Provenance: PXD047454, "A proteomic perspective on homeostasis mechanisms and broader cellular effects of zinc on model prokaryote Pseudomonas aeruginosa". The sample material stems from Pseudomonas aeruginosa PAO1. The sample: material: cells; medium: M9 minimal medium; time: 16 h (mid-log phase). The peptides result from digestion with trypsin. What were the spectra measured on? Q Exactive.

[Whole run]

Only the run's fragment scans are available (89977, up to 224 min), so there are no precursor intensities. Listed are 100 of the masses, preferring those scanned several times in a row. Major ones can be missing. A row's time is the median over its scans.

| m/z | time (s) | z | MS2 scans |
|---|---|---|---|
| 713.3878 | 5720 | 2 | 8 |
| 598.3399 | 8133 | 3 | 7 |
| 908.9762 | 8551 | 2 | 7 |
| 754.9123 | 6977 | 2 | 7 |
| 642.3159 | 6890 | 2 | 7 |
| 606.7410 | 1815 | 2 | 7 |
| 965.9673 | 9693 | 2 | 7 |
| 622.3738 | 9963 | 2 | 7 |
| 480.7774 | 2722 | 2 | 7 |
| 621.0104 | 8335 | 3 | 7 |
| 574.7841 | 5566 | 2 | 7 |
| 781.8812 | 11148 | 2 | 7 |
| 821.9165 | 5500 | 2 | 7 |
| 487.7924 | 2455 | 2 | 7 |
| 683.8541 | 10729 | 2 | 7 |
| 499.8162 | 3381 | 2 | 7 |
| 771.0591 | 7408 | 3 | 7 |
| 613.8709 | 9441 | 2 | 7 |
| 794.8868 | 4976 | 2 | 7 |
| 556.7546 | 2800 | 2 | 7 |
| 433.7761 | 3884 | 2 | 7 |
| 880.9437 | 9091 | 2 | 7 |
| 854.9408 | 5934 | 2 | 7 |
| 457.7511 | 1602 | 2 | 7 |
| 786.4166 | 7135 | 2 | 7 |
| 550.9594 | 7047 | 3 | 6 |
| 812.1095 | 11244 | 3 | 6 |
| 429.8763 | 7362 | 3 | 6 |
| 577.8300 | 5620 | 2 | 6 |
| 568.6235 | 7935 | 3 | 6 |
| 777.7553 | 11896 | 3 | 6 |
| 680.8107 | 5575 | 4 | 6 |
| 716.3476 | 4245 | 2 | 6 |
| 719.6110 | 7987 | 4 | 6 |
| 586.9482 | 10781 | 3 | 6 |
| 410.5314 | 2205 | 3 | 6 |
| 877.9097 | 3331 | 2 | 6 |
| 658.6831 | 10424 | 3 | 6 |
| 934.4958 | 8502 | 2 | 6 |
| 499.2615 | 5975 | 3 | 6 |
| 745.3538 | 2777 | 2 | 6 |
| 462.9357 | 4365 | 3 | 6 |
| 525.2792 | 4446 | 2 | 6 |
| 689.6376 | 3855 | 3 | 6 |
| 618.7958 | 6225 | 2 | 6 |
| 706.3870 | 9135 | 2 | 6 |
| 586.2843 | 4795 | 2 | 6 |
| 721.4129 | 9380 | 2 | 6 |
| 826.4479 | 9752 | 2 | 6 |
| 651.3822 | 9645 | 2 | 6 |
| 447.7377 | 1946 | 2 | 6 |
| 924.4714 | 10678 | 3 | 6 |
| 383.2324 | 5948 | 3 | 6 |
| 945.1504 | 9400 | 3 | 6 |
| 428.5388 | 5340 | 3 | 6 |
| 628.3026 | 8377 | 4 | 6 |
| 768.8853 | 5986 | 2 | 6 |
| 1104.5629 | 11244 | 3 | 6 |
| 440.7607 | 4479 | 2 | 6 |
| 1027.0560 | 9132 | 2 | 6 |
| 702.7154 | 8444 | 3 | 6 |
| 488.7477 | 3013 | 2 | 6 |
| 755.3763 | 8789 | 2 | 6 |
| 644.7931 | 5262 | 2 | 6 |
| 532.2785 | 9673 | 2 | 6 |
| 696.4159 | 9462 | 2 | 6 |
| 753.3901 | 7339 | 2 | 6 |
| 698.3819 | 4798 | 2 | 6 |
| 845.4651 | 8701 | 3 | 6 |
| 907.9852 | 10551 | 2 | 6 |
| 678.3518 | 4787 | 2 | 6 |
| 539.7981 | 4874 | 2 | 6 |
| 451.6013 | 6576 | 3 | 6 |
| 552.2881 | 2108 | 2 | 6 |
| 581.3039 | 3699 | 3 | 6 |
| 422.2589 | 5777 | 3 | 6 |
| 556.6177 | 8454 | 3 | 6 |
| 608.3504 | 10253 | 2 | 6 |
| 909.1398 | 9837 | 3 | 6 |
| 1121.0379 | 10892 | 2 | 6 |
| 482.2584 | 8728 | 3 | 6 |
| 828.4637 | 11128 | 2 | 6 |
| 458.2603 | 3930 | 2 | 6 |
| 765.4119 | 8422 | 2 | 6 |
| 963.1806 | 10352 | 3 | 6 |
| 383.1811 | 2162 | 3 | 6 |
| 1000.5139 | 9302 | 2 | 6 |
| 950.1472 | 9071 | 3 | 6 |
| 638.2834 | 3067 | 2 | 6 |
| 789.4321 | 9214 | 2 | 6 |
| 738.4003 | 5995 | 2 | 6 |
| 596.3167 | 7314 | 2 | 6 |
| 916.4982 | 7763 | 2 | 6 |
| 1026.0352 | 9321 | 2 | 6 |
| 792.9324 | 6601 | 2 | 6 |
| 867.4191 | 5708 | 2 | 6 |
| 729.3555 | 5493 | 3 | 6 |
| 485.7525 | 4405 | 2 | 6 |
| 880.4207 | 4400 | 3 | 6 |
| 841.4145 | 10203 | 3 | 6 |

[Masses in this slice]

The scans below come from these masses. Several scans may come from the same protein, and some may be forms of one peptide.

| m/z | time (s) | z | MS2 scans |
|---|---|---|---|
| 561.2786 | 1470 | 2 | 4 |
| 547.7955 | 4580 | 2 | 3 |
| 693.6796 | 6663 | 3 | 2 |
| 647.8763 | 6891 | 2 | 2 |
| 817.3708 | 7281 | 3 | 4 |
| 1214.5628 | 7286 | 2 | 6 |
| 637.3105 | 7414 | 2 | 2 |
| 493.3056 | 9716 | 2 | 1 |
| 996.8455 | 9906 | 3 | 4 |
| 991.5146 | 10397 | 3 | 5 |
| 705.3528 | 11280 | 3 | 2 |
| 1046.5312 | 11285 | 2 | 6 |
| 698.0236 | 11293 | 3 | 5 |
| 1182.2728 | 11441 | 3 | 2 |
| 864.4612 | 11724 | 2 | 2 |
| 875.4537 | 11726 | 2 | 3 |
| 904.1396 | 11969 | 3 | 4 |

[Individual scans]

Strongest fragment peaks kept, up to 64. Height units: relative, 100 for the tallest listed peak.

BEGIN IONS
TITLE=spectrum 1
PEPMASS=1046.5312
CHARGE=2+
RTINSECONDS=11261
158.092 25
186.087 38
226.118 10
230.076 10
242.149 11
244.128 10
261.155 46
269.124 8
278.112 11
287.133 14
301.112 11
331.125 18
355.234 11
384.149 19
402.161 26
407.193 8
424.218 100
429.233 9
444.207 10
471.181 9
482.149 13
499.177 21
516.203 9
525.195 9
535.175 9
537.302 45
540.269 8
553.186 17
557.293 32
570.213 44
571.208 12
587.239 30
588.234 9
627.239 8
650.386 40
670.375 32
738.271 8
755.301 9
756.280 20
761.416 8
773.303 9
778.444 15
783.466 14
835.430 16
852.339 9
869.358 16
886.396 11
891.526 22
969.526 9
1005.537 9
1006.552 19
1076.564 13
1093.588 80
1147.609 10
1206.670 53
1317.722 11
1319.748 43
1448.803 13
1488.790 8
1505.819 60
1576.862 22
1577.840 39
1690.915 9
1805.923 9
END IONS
Assignments: [(261.155, "y2"), (424.218, "y3"), (537.302, "y4"), (650.386, "y5"), (778.444, "y6"), (891.526, "y7"), (1006.552, "y8"), (1093.588, "y9"), (1206.670, "y10"), (1319.748, "y11"), (1448.803, "y12"), (1505.819, "y13"), (1576.862, "y14"), (1805.923, "y16"), (186.087, "b2"), (287.133, "b3"), (402.161, "b4"), (516.203, "b5"), (587.239, "b6"), (773.303, "b8"), (886.396, "b9"), (244.128, "y2-NH3"), (407.193, "y3-NH3"), (761.416, "y6-NH3"), (1076.564, "y9-NH3"), (1488.790, "y13-NH3"), (269.124, "b3-H2O"), (384.149, "b4-H2O"), (499.177, "b5-NH3"), (570.213, "b6-NH3"), (627.239, "b7-NH3"), (755.301, "b8-H2O"), (756.280, "b8-NH3"), (869.358, "b9-NH3"), (158.092, "a2"), (230.076, "DN internal"), (242.149, "LQ internal"), (278.112, "YN internal"), (301.112, "DNA internal"), (331.125, "TDN internal"), (355.234, "LQL internal"), (429.233, "LISD internal"), (444.207, "SDLQ internal")]
Hits:
* NATDNAGELISDLQLIYNK (confident)
From: ATP synthase gamma chain (atpG, Q9HT19)

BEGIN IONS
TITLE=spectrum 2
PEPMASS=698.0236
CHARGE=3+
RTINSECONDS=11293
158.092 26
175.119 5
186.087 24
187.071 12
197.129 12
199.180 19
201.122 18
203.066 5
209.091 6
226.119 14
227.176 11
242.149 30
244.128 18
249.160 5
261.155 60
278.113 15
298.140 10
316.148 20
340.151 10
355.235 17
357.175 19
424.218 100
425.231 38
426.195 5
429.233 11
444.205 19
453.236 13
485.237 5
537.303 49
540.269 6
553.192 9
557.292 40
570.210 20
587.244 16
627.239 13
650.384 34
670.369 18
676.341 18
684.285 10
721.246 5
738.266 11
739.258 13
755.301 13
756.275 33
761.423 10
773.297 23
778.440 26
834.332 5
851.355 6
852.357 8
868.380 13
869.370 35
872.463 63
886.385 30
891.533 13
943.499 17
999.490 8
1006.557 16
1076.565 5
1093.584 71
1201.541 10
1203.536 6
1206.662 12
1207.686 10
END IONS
Same neutral mass as scan 1, in a different charge state. Recurring here: that scan's y3, y4, y5, y6, y7, y8, y9 and y10.
Assignments: [(261.155, "y2"), (424.218, "y3"), (537.303, "y4"), (650.384, "y5"), (778.440, "y6"), (891.533, "y7"), (1006.557, "y8"), (1093.584, "y9"), (1206.662, "y10"), (186.087, "b2"), (587.244, "b6"), (773.297, "b8"), (886.385, "b9"), (999.490, "b10"), (1201.541, "b12"), (244.128, "y2-NH3"), (761.423, "y6-NH3"), (1076.565, "y9-NH3"), (570.210, "b6-NH3"), (627.239, "b7-NH3"), (755.301, "b8-H2O"), (756.275, "b8-NH3"), (868.380, "b9-H2O"), (869.370, "b9-NH3"), (158.092, "a2"), (187.071, "GE internal"), (199.180, "LI-CO internal"), (201.122, "IS internal"), (203.066, "SD internal"), (227.176, "LI internal"), (242.149, "LQ internal"), (278.113, "YN internal"), (298.140, "ISD-H2O internal"), (316.148, "ISD internal"), (355.235, "LQL internal"), (357.175, "DLQ internal"), (429.233, "LISD internal"), (444.205, "SDLQ internal")]
Hits:
* NATDNAGELISDLQLIYNK (confident)
From: ATP synthase gamma chain (atpG, Q9HT19)

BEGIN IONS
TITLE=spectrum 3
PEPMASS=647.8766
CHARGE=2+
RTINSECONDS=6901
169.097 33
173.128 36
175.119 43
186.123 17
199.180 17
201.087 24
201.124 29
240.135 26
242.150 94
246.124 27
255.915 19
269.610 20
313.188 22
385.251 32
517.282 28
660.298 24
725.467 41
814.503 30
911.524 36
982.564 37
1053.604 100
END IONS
Assignments: [(175.119, "y1"), (385.251, "y3"), (725.467, "y7"), (911.524, "y9"), (982.564, "y10"), (1053.604, "y11"), (242.150, "b2"), (313.188, "b3")]
Hits:
* LQAAADALGVPLR (confident)
From: Precorrin-3 methylase CobJ (cobJ, Q9HZU4)

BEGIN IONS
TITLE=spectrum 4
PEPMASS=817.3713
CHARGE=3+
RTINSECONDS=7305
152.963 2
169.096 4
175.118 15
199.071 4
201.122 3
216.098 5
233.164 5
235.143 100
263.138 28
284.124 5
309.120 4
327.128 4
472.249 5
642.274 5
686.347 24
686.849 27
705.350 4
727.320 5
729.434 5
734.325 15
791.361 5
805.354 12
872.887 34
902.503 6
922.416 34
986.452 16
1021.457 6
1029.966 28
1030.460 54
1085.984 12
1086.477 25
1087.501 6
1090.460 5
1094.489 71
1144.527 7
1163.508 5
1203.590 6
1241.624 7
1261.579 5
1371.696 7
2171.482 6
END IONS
Assignments: [(175.118, "y1"), (734.325, "y6"), (805.354, "y7"), (642.274, "y11 2+"), (727.320, "y13 2+"), (791.361, "y14 2+"), (872.887, "y15 2+"), (922.416, "y16 2+"), (986.452, "y17 2+"), (1029.966, "y18 2+"), (1094.489, "y19 2+"), (263.138, "b2"), (1021.457, "y18-NH3 2+"), (1085.984, "y19-NH3 2+"), (235.143, "a2"), (216.098, "SQ internal"), (1030.460, "y18 2+ iso1"), (1086.477, "y19-NH3 2+ iso1")]
Hits:
* YVESQVYQAVVENNAC(+57.02)EQAAR, carrying a sodium ion in place of a proton (+21.982 Da) at an undetermined site (fairly confident)
From: ATP synthase gamma chain (atpG, Q9HT19)

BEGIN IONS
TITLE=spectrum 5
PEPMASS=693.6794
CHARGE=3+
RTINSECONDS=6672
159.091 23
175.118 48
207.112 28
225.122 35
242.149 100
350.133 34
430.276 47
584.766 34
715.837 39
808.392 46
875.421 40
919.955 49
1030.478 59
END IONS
Assignments: [(175.118, "y1"), (430.276, "y4"), (1030.478, "y10"), (242.149, "b2"), (875.421, "y16-NH3 2+"), (225.122, "b2-NH3"), (159.091, "immonium W")]
Hits:
* LQAQWTALHGSEPDDLAAR (tentative)
From: Nuclease SbcCD subunit C (sbcC, Q9HWB8), if the peptide is right

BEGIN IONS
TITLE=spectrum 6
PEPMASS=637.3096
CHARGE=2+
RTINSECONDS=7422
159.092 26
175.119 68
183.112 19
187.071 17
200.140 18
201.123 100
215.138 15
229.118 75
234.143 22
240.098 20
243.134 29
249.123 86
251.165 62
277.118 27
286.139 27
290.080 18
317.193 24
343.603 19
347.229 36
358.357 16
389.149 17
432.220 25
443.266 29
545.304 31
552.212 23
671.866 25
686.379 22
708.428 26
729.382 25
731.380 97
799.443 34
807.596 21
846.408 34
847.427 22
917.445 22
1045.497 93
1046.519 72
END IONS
Assignments: [(175.119, "y1"), (317.193, "y3"), (432.220, "y4"), (545.304, "y5"), (731.380, "y6"), (846.408, "y7"), (917.445, "y8"), (1045.497, "y10"), (229.118, "b2"), (286.139, "b3"), (201.123, "a2"), (187.071, "EG internal"), (159.092, "immonium W")]
Hits:
* VEGAADWLDAAR (confident)
From: Precorrin-3 methylase CobJ (cobJ, Q9HZU4)

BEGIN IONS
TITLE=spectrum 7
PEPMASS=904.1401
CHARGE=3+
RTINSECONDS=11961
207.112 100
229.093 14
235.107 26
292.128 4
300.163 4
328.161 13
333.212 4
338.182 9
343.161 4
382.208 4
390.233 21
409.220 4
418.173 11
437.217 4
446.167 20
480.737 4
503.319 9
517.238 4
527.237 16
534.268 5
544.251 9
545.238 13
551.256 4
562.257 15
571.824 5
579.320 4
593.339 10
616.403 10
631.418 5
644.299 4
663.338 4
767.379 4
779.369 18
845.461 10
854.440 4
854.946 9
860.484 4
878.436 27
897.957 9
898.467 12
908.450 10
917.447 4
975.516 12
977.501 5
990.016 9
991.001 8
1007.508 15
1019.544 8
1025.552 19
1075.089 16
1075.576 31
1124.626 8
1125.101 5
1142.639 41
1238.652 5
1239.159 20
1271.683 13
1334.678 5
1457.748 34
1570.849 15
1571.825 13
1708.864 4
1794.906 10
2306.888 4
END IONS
Assignments: [(333.212, "y3"), (390.233, "y4"), (503.319, "y5"), (616.403, "y6"), (845.461, "y8"), (1142.639, "y11"), (571.824, "y11 2+"), (1271.683, "y12"), (1457.748, "y14"), (1570.849, "y15"), (854.440, "y16 2+"), (1794.906, "y17"), (897.957, "y17 2+"), (990.016, "y19 2+"), (1025.552, "y20 2+"), (1075.089, "y21 2+"), (1124.626, "y22 2+"), (1238.652, "y25 2+"), (235.107, "b2"), (292.128, "b3"), (562.257, "b6"), (446.167, "b5-NH3"), (544.251, "b6-H2O"), (545.238, "b6-NH3"), (644.299, "b7-NH3"), (207.112, "a2"), (534.268, "a6"), (898.467, "parent-NH3 3+"), (229.093, "GGN internal"), (328.161, "GGNV internal"), (338.182, "ISH internal"), (343.161, "IND internal"), (409.220, "AISH internal")]
Hits:
* SFGGNVVAAISHLGEEPSINDLIGSVK (confident)
From: ATP synthase gamma chain (atpG, Q9HT19)

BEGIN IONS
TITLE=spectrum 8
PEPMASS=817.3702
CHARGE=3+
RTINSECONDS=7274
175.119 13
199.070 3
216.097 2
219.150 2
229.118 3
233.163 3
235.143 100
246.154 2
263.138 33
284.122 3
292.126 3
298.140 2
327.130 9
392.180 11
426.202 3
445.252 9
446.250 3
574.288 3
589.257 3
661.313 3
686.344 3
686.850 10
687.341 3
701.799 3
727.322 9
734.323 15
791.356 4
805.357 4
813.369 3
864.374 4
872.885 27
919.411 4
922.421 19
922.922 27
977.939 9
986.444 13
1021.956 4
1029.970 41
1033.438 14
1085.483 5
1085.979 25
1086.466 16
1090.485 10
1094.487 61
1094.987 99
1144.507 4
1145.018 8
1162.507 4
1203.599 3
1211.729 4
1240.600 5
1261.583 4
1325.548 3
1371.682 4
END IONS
Same neutral mass and time as scan 4, whose y7, y13 2+, y14 2+, y15 2+, y16 2+, y17 2+, y18 2+ and y19 2+ are here too. So this is probably the same peptide, though this scan can't settle it alone.
Assignments: none made
Hits: no reliable match

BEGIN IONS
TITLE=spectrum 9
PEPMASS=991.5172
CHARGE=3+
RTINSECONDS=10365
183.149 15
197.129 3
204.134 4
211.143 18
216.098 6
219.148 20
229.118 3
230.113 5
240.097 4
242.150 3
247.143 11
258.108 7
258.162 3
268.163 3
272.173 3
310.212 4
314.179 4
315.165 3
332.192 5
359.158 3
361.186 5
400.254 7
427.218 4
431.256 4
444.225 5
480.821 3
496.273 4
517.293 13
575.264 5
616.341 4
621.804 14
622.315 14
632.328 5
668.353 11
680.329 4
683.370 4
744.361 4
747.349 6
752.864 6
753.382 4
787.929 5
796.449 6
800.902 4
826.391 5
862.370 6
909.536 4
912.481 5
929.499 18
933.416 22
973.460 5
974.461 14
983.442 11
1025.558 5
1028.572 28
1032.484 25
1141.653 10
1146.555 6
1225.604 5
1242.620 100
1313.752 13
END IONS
Assignments: [(517.293, "y4"), (632.328, "y5"), (747.349, "y6"), (862.370, "y7"), (933.416, "y8"), (1032.484, "y9"), (1242.620, "y11"), (621.804, "y11 2+"), (247.143, "b2"), (361.186, "b3"), (752.864, "b13 2+"), (1225.604, "y11-NH3"), (444.225, "b4-H2O"), (575.264, "b5-H2O"), (680.329, "b12-NH3 2+"), (744.361, "b13-NH3 2+"), (800.902, "b14-NH3 2+"), (219.148, "a2"), (183.149, "IP-CO internal"), (211.143, "IP internal"), (216.098, "NT internal"), (229.118, "VE internal"), (230.113, "TQ internal"), (240.097, "EQ-H2O internal"), (242.150, "QL internal"), (258.108, "EQ internal"), (310.212, "PLV internal"), (315.165, "VNT internal"), (427.218, "PTVE internal"), (496.273, "PLVAD internal")]
Hits:
* FVNTMTQKPTVEQLIPLVADDDQELK (fairly confident)
From: ATP synthase gamma chain (atpG, Q9HT19)

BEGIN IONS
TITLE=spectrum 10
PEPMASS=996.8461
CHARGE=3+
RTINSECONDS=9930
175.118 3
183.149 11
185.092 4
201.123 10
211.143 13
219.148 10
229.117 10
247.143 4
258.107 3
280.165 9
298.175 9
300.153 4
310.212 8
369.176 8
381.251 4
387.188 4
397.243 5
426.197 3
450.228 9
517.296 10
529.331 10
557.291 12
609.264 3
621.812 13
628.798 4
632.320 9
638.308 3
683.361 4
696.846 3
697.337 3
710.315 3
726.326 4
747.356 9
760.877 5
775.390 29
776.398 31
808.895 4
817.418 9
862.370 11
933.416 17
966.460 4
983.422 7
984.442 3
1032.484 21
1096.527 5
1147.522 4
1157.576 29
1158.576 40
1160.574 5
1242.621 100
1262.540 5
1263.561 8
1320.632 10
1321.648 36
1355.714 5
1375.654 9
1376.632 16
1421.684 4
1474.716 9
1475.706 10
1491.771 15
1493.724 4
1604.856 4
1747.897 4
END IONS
Against scan 9, this peptide measures about 15.99 Da heavier. Recurring here: that scan's y4, y5, y6, y7, y8, y9, y11 and y11 2+.
Assignments: [(517.296, "y4"), (632.320, "y5"), (747.356, "y6"), (862.370, "y7"), (933.416, "y8"), (1032.484, "y9"), (1242.621, "y11"), (621.812, "y11 2+"), (1355.714, "y12"), (247.143, "b2"), (609.264, "b5"), (710.315, "b6"), (966.460, "b8"), (696.846, "b12 2+"), (760.877, "b13 2+"), (817.418, "b14 2+"), (1375.654, "b12-NH3"), (808.895, "b14-NH3 2+"), (219.148, "a2"), (280.165, "PTV-H2O internal"), (298.175, "PTV internal"), (310.212, "PLV internal"), (381.251, "PLVA internal")]
Hits:
* FVNTM(+15.99)TQKPTVEQLIPLVADDDQELK (confident)
From: ATP synthase gamma chain (atpG, Q9HT19)
Looks chimeric with: DIASLGIYPAVDPLDSTSR (2+), giving y1 175.118, b2 229.117, b3 300.153, b4 387.188, y4 450.228, b6 557.291, y7 775.390, y11 1157.576

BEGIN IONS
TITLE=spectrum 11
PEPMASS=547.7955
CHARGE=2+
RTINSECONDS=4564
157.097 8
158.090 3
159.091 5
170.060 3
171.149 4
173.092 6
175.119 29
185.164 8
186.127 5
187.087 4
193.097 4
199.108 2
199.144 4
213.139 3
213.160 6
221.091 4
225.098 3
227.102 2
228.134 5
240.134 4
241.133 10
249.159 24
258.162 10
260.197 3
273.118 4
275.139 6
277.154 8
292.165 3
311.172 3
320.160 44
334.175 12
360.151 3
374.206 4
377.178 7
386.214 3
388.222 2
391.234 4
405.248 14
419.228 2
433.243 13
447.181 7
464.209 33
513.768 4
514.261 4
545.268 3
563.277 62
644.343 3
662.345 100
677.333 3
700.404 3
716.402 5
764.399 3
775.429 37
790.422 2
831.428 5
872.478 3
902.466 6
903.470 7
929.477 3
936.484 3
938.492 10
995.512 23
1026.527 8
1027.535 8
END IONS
Assignments: [(175.119, "y1"), (377.178, "y3"), (464.209, "y4"), (563.277, "y5"), (662.345, "y6"), (775.429, "y7"), (388.222, "y7 2+"), (938.492, "y8"), (995.512, "y9"), (157.097, "b2"), (320.160, "b3"), (433.243, "b4"), (158.090, "y1-NH3"), (273.118, "y2-NH3"), (360.151, "y3-NH3"), (447.181, "y4-NH3"), (545.268, "y5-H2O"), (700.404, "b7-H2O"), (902.466, "b9-H2O"), (292.165, "a3"), (405.248, "a4"), (171.149, "VV-CO internal"), (185.164, "IV-CO internal"), (193.097, "GY-CO internal"), (199.144, "VV internal"), (213.160, "IV internal"), (221.091, "GY internal"), (249.159, "YI-CO internal"), (277.154, "YI internal"), (334.175, "GYI internal")]
Hits:
* VGYIVVSSDR (confident)
From: ATP synthase gamma chain (atpG, Q9HT19)

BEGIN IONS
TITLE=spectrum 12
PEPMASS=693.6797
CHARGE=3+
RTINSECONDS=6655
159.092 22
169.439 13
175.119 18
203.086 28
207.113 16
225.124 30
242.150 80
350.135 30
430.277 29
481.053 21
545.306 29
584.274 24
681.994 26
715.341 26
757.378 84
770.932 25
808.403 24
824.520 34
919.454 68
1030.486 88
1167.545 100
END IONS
Assignments: [(175.119, "y1"), (430.277, "y4"), (545.306, "y5"), (757.378, "y7"), (1030.486, "y10"), (1167.545, "y11"), (584.274, "y11 2+"), (919.454, "y17 2+"), (242.150, "b2"), (225.124, "b2-NH3"), (159.092, "immonium W")]
Hits:
* LQAQWTALHGSEPDDLAAR (fairly confident)
From: Nuclease SbcCD subunit C (sbcC, Q9HWB8)

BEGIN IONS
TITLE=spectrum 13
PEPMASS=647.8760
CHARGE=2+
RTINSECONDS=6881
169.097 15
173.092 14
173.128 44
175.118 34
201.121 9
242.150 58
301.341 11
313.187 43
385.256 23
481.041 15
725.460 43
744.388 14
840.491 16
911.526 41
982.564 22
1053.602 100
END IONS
The same precursor as scan 3 and at about the same time. Shared peaks include that scan's b2, b3, y1, y3, y7, y9, y10 and y11.
Assignments: [(175.118, "y1"), (385.256, "y3"), (725.460, "y7"), (840.491, "y8"), (911.526, "y9"), (982.564, "y10"), (1053.602, "y11"), (242.150, "b2"), (313.187, "b3")]
Hits:
* LQAAADALGVPLR (confident)
From: Precorrin-3 methylase CobJ (cobJ, Q9HZU4)

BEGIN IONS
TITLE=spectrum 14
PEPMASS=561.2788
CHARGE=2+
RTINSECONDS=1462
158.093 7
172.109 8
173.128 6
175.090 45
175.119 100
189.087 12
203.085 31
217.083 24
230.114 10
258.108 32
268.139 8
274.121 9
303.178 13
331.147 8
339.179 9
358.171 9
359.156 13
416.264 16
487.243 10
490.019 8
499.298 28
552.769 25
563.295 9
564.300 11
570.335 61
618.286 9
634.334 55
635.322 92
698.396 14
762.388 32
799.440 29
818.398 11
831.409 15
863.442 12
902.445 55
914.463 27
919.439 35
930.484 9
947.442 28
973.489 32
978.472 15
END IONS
Assignments: [(175.119, "y1"), (635.322, "y5"), (203.085, "b2"), (274.121, "b3"), (331.147, "b4"), (487.243, "b5"), (818.398, "b8"), (947.442, "b9"), (158.093, "y1-NH3"), (358.171, "y3-NH3"), (618.286, "y5-NH3"), (831.409, "y7-NH3"), (902.445, "y8-NH3"), (973.489, "y9-NH3"), (175.090, "a2"), (552.769, "parent-NH3 2+")]
Hits:
* MAAGRPYAER (confident)
From: ATP synthase gamma chain (atpG, Q9HT19)

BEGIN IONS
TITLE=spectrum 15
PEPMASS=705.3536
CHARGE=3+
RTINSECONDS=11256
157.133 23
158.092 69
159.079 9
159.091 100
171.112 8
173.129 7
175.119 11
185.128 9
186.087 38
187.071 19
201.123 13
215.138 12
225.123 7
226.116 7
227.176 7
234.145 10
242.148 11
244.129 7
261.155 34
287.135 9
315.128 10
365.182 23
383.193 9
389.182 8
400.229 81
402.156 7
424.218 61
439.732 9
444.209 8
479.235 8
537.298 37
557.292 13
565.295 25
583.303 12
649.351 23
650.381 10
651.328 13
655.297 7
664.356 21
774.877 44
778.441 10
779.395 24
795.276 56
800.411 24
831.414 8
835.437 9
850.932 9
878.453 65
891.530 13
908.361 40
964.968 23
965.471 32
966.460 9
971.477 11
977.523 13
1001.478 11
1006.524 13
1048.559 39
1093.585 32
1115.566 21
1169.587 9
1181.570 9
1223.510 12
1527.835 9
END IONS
Compared with scan 2, the neutral mass is about 21.99 Da heavier. Recurring here: scan 2's b2, y2, y3, y4, y5, y6, y7 and y9. Moved by the same mass: scan 2's b8 to 795.276, b9 to 908.361, b12 to 1223.510.
Assignments: [(261.155, "y2"), (424.218, "y3"), (537.298, "y4"), (650.381, "y5"), (778.441, "y6"), (891.530, "y7"), (1093.585, "y9"), (964.968, "y17 2+"), (186.087, "b2"), (287.135, "b3"), (402.156, "b4"), (795.276, "b8"), (908.361, "b9"), (1223.510, "b12"), (244.129, "y2-NH3"), (158.092, "a2"), (444.209, "SDLQ internal"), (965.471, "y17 2+ iso1")]
Hits:
* NATDNAGELISDLQLIYNK, carrying a sodium ion in place of a proton (+21.982 Da) at an undetermined site (fairly confident)
From: ATP synthase gamma chain (atpG, Q9HT19)

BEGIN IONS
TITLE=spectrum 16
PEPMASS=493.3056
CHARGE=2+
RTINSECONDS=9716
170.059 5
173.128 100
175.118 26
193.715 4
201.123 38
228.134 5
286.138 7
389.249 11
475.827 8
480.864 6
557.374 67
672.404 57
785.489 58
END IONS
Assignments: [(175.118, "y1"), (557.374, "y5"), (672.404, "y6"), (785.489, "y7"), (201.123, "b2"), (173.128, "a2"), (286.138, "LDG internal")]
Hits:
* SLLDGLLVR (confident)
From: ATP synthase gamma chain (atpG, Q9HT19)

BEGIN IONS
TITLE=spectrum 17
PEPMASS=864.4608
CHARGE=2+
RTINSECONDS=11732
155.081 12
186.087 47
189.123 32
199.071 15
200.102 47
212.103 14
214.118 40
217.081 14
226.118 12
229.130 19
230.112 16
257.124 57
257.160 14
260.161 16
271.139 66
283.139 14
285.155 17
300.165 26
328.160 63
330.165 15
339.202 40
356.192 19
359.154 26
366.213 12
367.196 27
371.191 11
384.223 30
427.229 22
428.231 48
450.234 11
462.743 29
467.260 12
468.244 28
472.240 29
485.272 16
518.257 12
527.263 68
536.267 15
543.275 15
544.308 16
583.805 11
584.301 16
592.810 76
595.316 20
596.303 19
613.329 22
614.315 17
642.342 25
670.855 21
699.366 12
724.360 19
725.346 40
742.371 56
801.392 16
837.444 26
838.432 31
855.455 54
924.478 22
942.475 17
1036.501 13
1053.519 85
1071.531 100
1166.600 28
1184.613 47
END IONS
Assignments: [(189.123, "y2"), (260.161, "y3"), (544.308, "y7"), (200.102, "b2"), (271.139, "b3"), (384.223, "b4"), (485.272, "b5"), (613.329, "b6"), (742.371, "b7"), (855.455, "b8"), (1071.531, "b10"), (1184.613, "b11"), (366.213, "b4-H2O"), (367.196, "b4-NH3"), (467.260, "b5-H2O"), (468.244, "b5-NH3"), (595.316, "b6-H2O"), (596.303, "b6-NH3"), (724.360, "b7-H2O"), (725.346, "b7-NH3"), (837.444, "b8-H2O"), (838.432, "b8-NH3"), (924.478, "b9-H2O"), (1053.519, "b10-H2O"), (1166.600, "b11-H2O"), (186.087, "GGA internal"), (199.071, "SE-H2O internal"), (212.103, "TQ-H2O internal"), (214.118, "VGG internal"), (217.081, "SE internal"), (230.112, "TQ internal"), (257.124, "GGAA internal"), (285.155, "VGGA internal"), (330.165, "EIS internal"), (359.154, "TQE internal"), (371.191, "QEI internal"), (472.240, "ITQE internal")]
Hits:
* QAAITQEISEIVGGAAAV (confident)
From: ATP synthase gamma chain (atpG, Q9HT19)

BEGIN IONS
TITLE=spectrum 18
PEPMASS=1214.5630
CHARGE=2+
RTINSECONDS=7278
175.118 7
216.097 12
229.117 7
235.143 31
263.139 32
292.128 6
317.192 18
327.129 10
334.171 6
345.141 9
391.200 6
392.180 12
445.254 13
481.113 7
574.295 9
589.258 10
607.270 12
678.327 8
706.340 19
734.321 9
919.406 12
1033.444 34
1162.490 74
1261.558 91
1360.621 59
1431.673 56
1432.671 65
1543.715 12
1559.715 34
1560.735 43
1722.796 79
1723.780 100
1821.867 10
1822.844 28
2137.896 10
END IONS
Compared with scan 4, this peptide measures about 21.98 Da lighter. Shared peaks include scan 4's b2, y1 and y6.
Assignments: [(175.118, "y1"), (317.192, "y3"), (445.254, "y4"), (574.295, "y5"), (734.321, "y6"), (919.406, "y8"), (1033.444, "y9"), (1162.490, "y10"), (1261.558, "y11"), (1360.621, "y12"), (1431.673, "y13"), (1559.715, "y14"), (1722.796, "y15"), (1821.867, "y16"), (263.139, "b2"), (392.180, "b3"), (607.270, "b5"), (706.340, "b6"), (589.258, "b5-H2O"), (235.143, "a2"), (216.097, "SQ internal"), (229.117, "VE internal"), (292.128, "YQ internal"), (327.129, "ESQ-H2O internal"), (345.141, "ESQ internal"), (391.200, "QVY internal"), (1432.671, "y13 iso1")]
Hits:
* YVESQVYQAVVENNAC(+57.02)EQAAR (confident)
From: ATP synthase gamma chain (atpG, Q9HT19)

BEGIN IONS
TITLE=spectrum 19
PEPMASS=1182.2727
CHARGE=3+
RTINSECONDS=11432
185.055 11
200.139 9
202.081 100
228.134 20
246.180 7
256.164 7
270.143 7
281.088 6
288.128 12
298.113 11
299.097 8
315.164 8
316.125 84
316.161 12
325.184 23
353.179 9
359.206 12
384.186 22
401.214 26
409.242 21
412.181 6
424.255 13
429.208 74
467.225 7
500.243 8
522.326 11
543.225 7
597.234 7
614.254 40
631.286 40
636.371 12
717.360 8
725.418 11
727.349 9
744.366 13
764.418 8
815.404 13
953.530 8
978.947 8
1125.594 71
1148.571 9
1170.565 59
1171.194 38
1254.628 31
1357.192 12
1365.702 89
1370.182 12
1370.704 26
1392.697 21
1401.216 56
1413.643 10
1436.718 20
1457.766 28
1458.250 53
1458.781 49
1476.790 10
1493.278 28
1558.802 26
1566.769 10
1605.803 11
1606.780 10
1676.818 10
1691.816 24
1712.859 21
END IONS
Assignments: none made
Hits: no reliable match

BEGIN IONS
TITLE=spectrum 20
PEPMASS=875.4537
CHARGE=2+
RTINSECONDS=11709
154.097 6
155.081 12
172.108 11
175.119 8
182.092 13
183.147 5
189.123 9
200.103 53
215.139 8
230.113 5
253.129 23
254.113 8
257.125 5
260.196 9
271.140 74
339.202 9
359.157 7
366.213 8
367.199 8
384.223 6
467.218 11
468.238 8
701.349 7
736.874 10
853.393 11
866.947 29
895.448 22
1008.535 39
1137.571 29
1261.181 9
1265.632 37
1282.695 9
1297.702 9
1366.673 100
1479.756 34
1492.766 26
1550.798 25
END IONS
Assignments: [(189.123, "y2"), (895.448, "y10"), (1008.535, "y11"), (1137.571, "y12"), (1265.632, "y13"), (1366.673, "y14"), (1479.756, "y15"), (1550.798, "y16"), (200.103, "b2"), (271.140, "b3"), (384.223, "b4"), (182.092, "b2-H2O"), (253.129, "b3-H2O"), (254.113, "b3-NH3"), (366.213, "b4-H2O"), (367.199, "b4-NH3"), (172.108, "a2"), (215.139, "IT internal"), (230.113, "TQ internal"), (257.125, "GGAA internal"), (359.157, "TQE internal")]
Hits:
* QAAITQEISEIVGGAAAV with a sodium ion in place of a proton (+21.982 Da) (unlocalised) (tentative)
From: ATP synthase gamma chain (atpG, Q9HT19), if the peptide is right

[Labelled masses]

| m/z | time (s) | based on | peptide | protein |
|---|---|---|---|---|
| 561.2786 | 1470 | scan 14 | MAAGRPYAER | atpG |
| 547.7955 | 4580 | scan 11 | VGYIVVSSDR | atpG |
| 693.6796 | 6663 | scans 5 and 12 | LQAQWTALHGSEPDDLAAR | sbcC |
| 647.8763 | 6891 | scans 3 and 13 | LQAAADALGVPLR | cobJ |
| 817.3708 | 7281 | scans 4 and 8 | YVESQVYQAVVENNAC(+57.02)EQAAR plus a sodium ion in place of a proton (+21.982 Da), site not determined | atpG |
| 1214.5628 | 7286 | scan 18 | YVESQVYQAVVENNAC(+57.02)EQAAR | atpG |
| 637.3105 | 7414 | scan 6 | VEGAADWLDAAR | cobJ |
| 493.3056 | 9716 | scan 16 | SLLDGLLVR | atpG |
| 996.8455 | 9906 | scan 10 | FVNTM(+15.99)TQKPTVEQLIPLVADDDQELK | atpG |
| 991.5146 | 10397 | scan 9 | FVNTMTQKPTVEQLIPLVADDDQELK | atpG |
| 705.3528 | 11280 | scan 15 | NATDNAGELISDLQLIYNK with a sodium ion in place of a proton (+21.982 Da); the site is not settled | atpG |
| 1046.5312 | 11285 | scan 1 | NATDNAGELISDLQLIYNK | atpG |
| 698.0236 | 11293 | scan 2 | NATDNAGELISDLQLIYNK | atpG |
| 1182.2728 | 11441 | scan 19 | unlabelled | - |
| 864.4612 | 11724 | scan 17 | QAAITQEISEIVGGAAAV | atpG |
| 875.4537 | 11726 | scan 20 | QAAITQEISEIVGGAAAV and a sodium ion in place of a proton (+21.982 Da), position not fixed by the fragments (only a guess) | atpG, if the peptide is right |
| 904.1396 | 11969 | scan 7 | SFGGNVVAAISHLGEEPSINDLIGSVK | atpG |

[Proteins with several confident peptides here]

- Scans 1, 2, 4, 7, 9, 10, 11, 14, 15, 16, 17 and 18: 8 peptides of ATP synthase gamma chain (atpG, Q9HT19). These scans cover residues 39-48, 76-85, 128-154, 175-200, 213-242, 248-266 and 269-286 of its 286 residues. Scan 20 may belong here too.
- Scans 3, 6 and 13: 2 peptides of Precorrin-3 methylase CobJ (cobJ, Q9HZU4). These scans cover residues 168-179 and 254-266 of its 559 residues.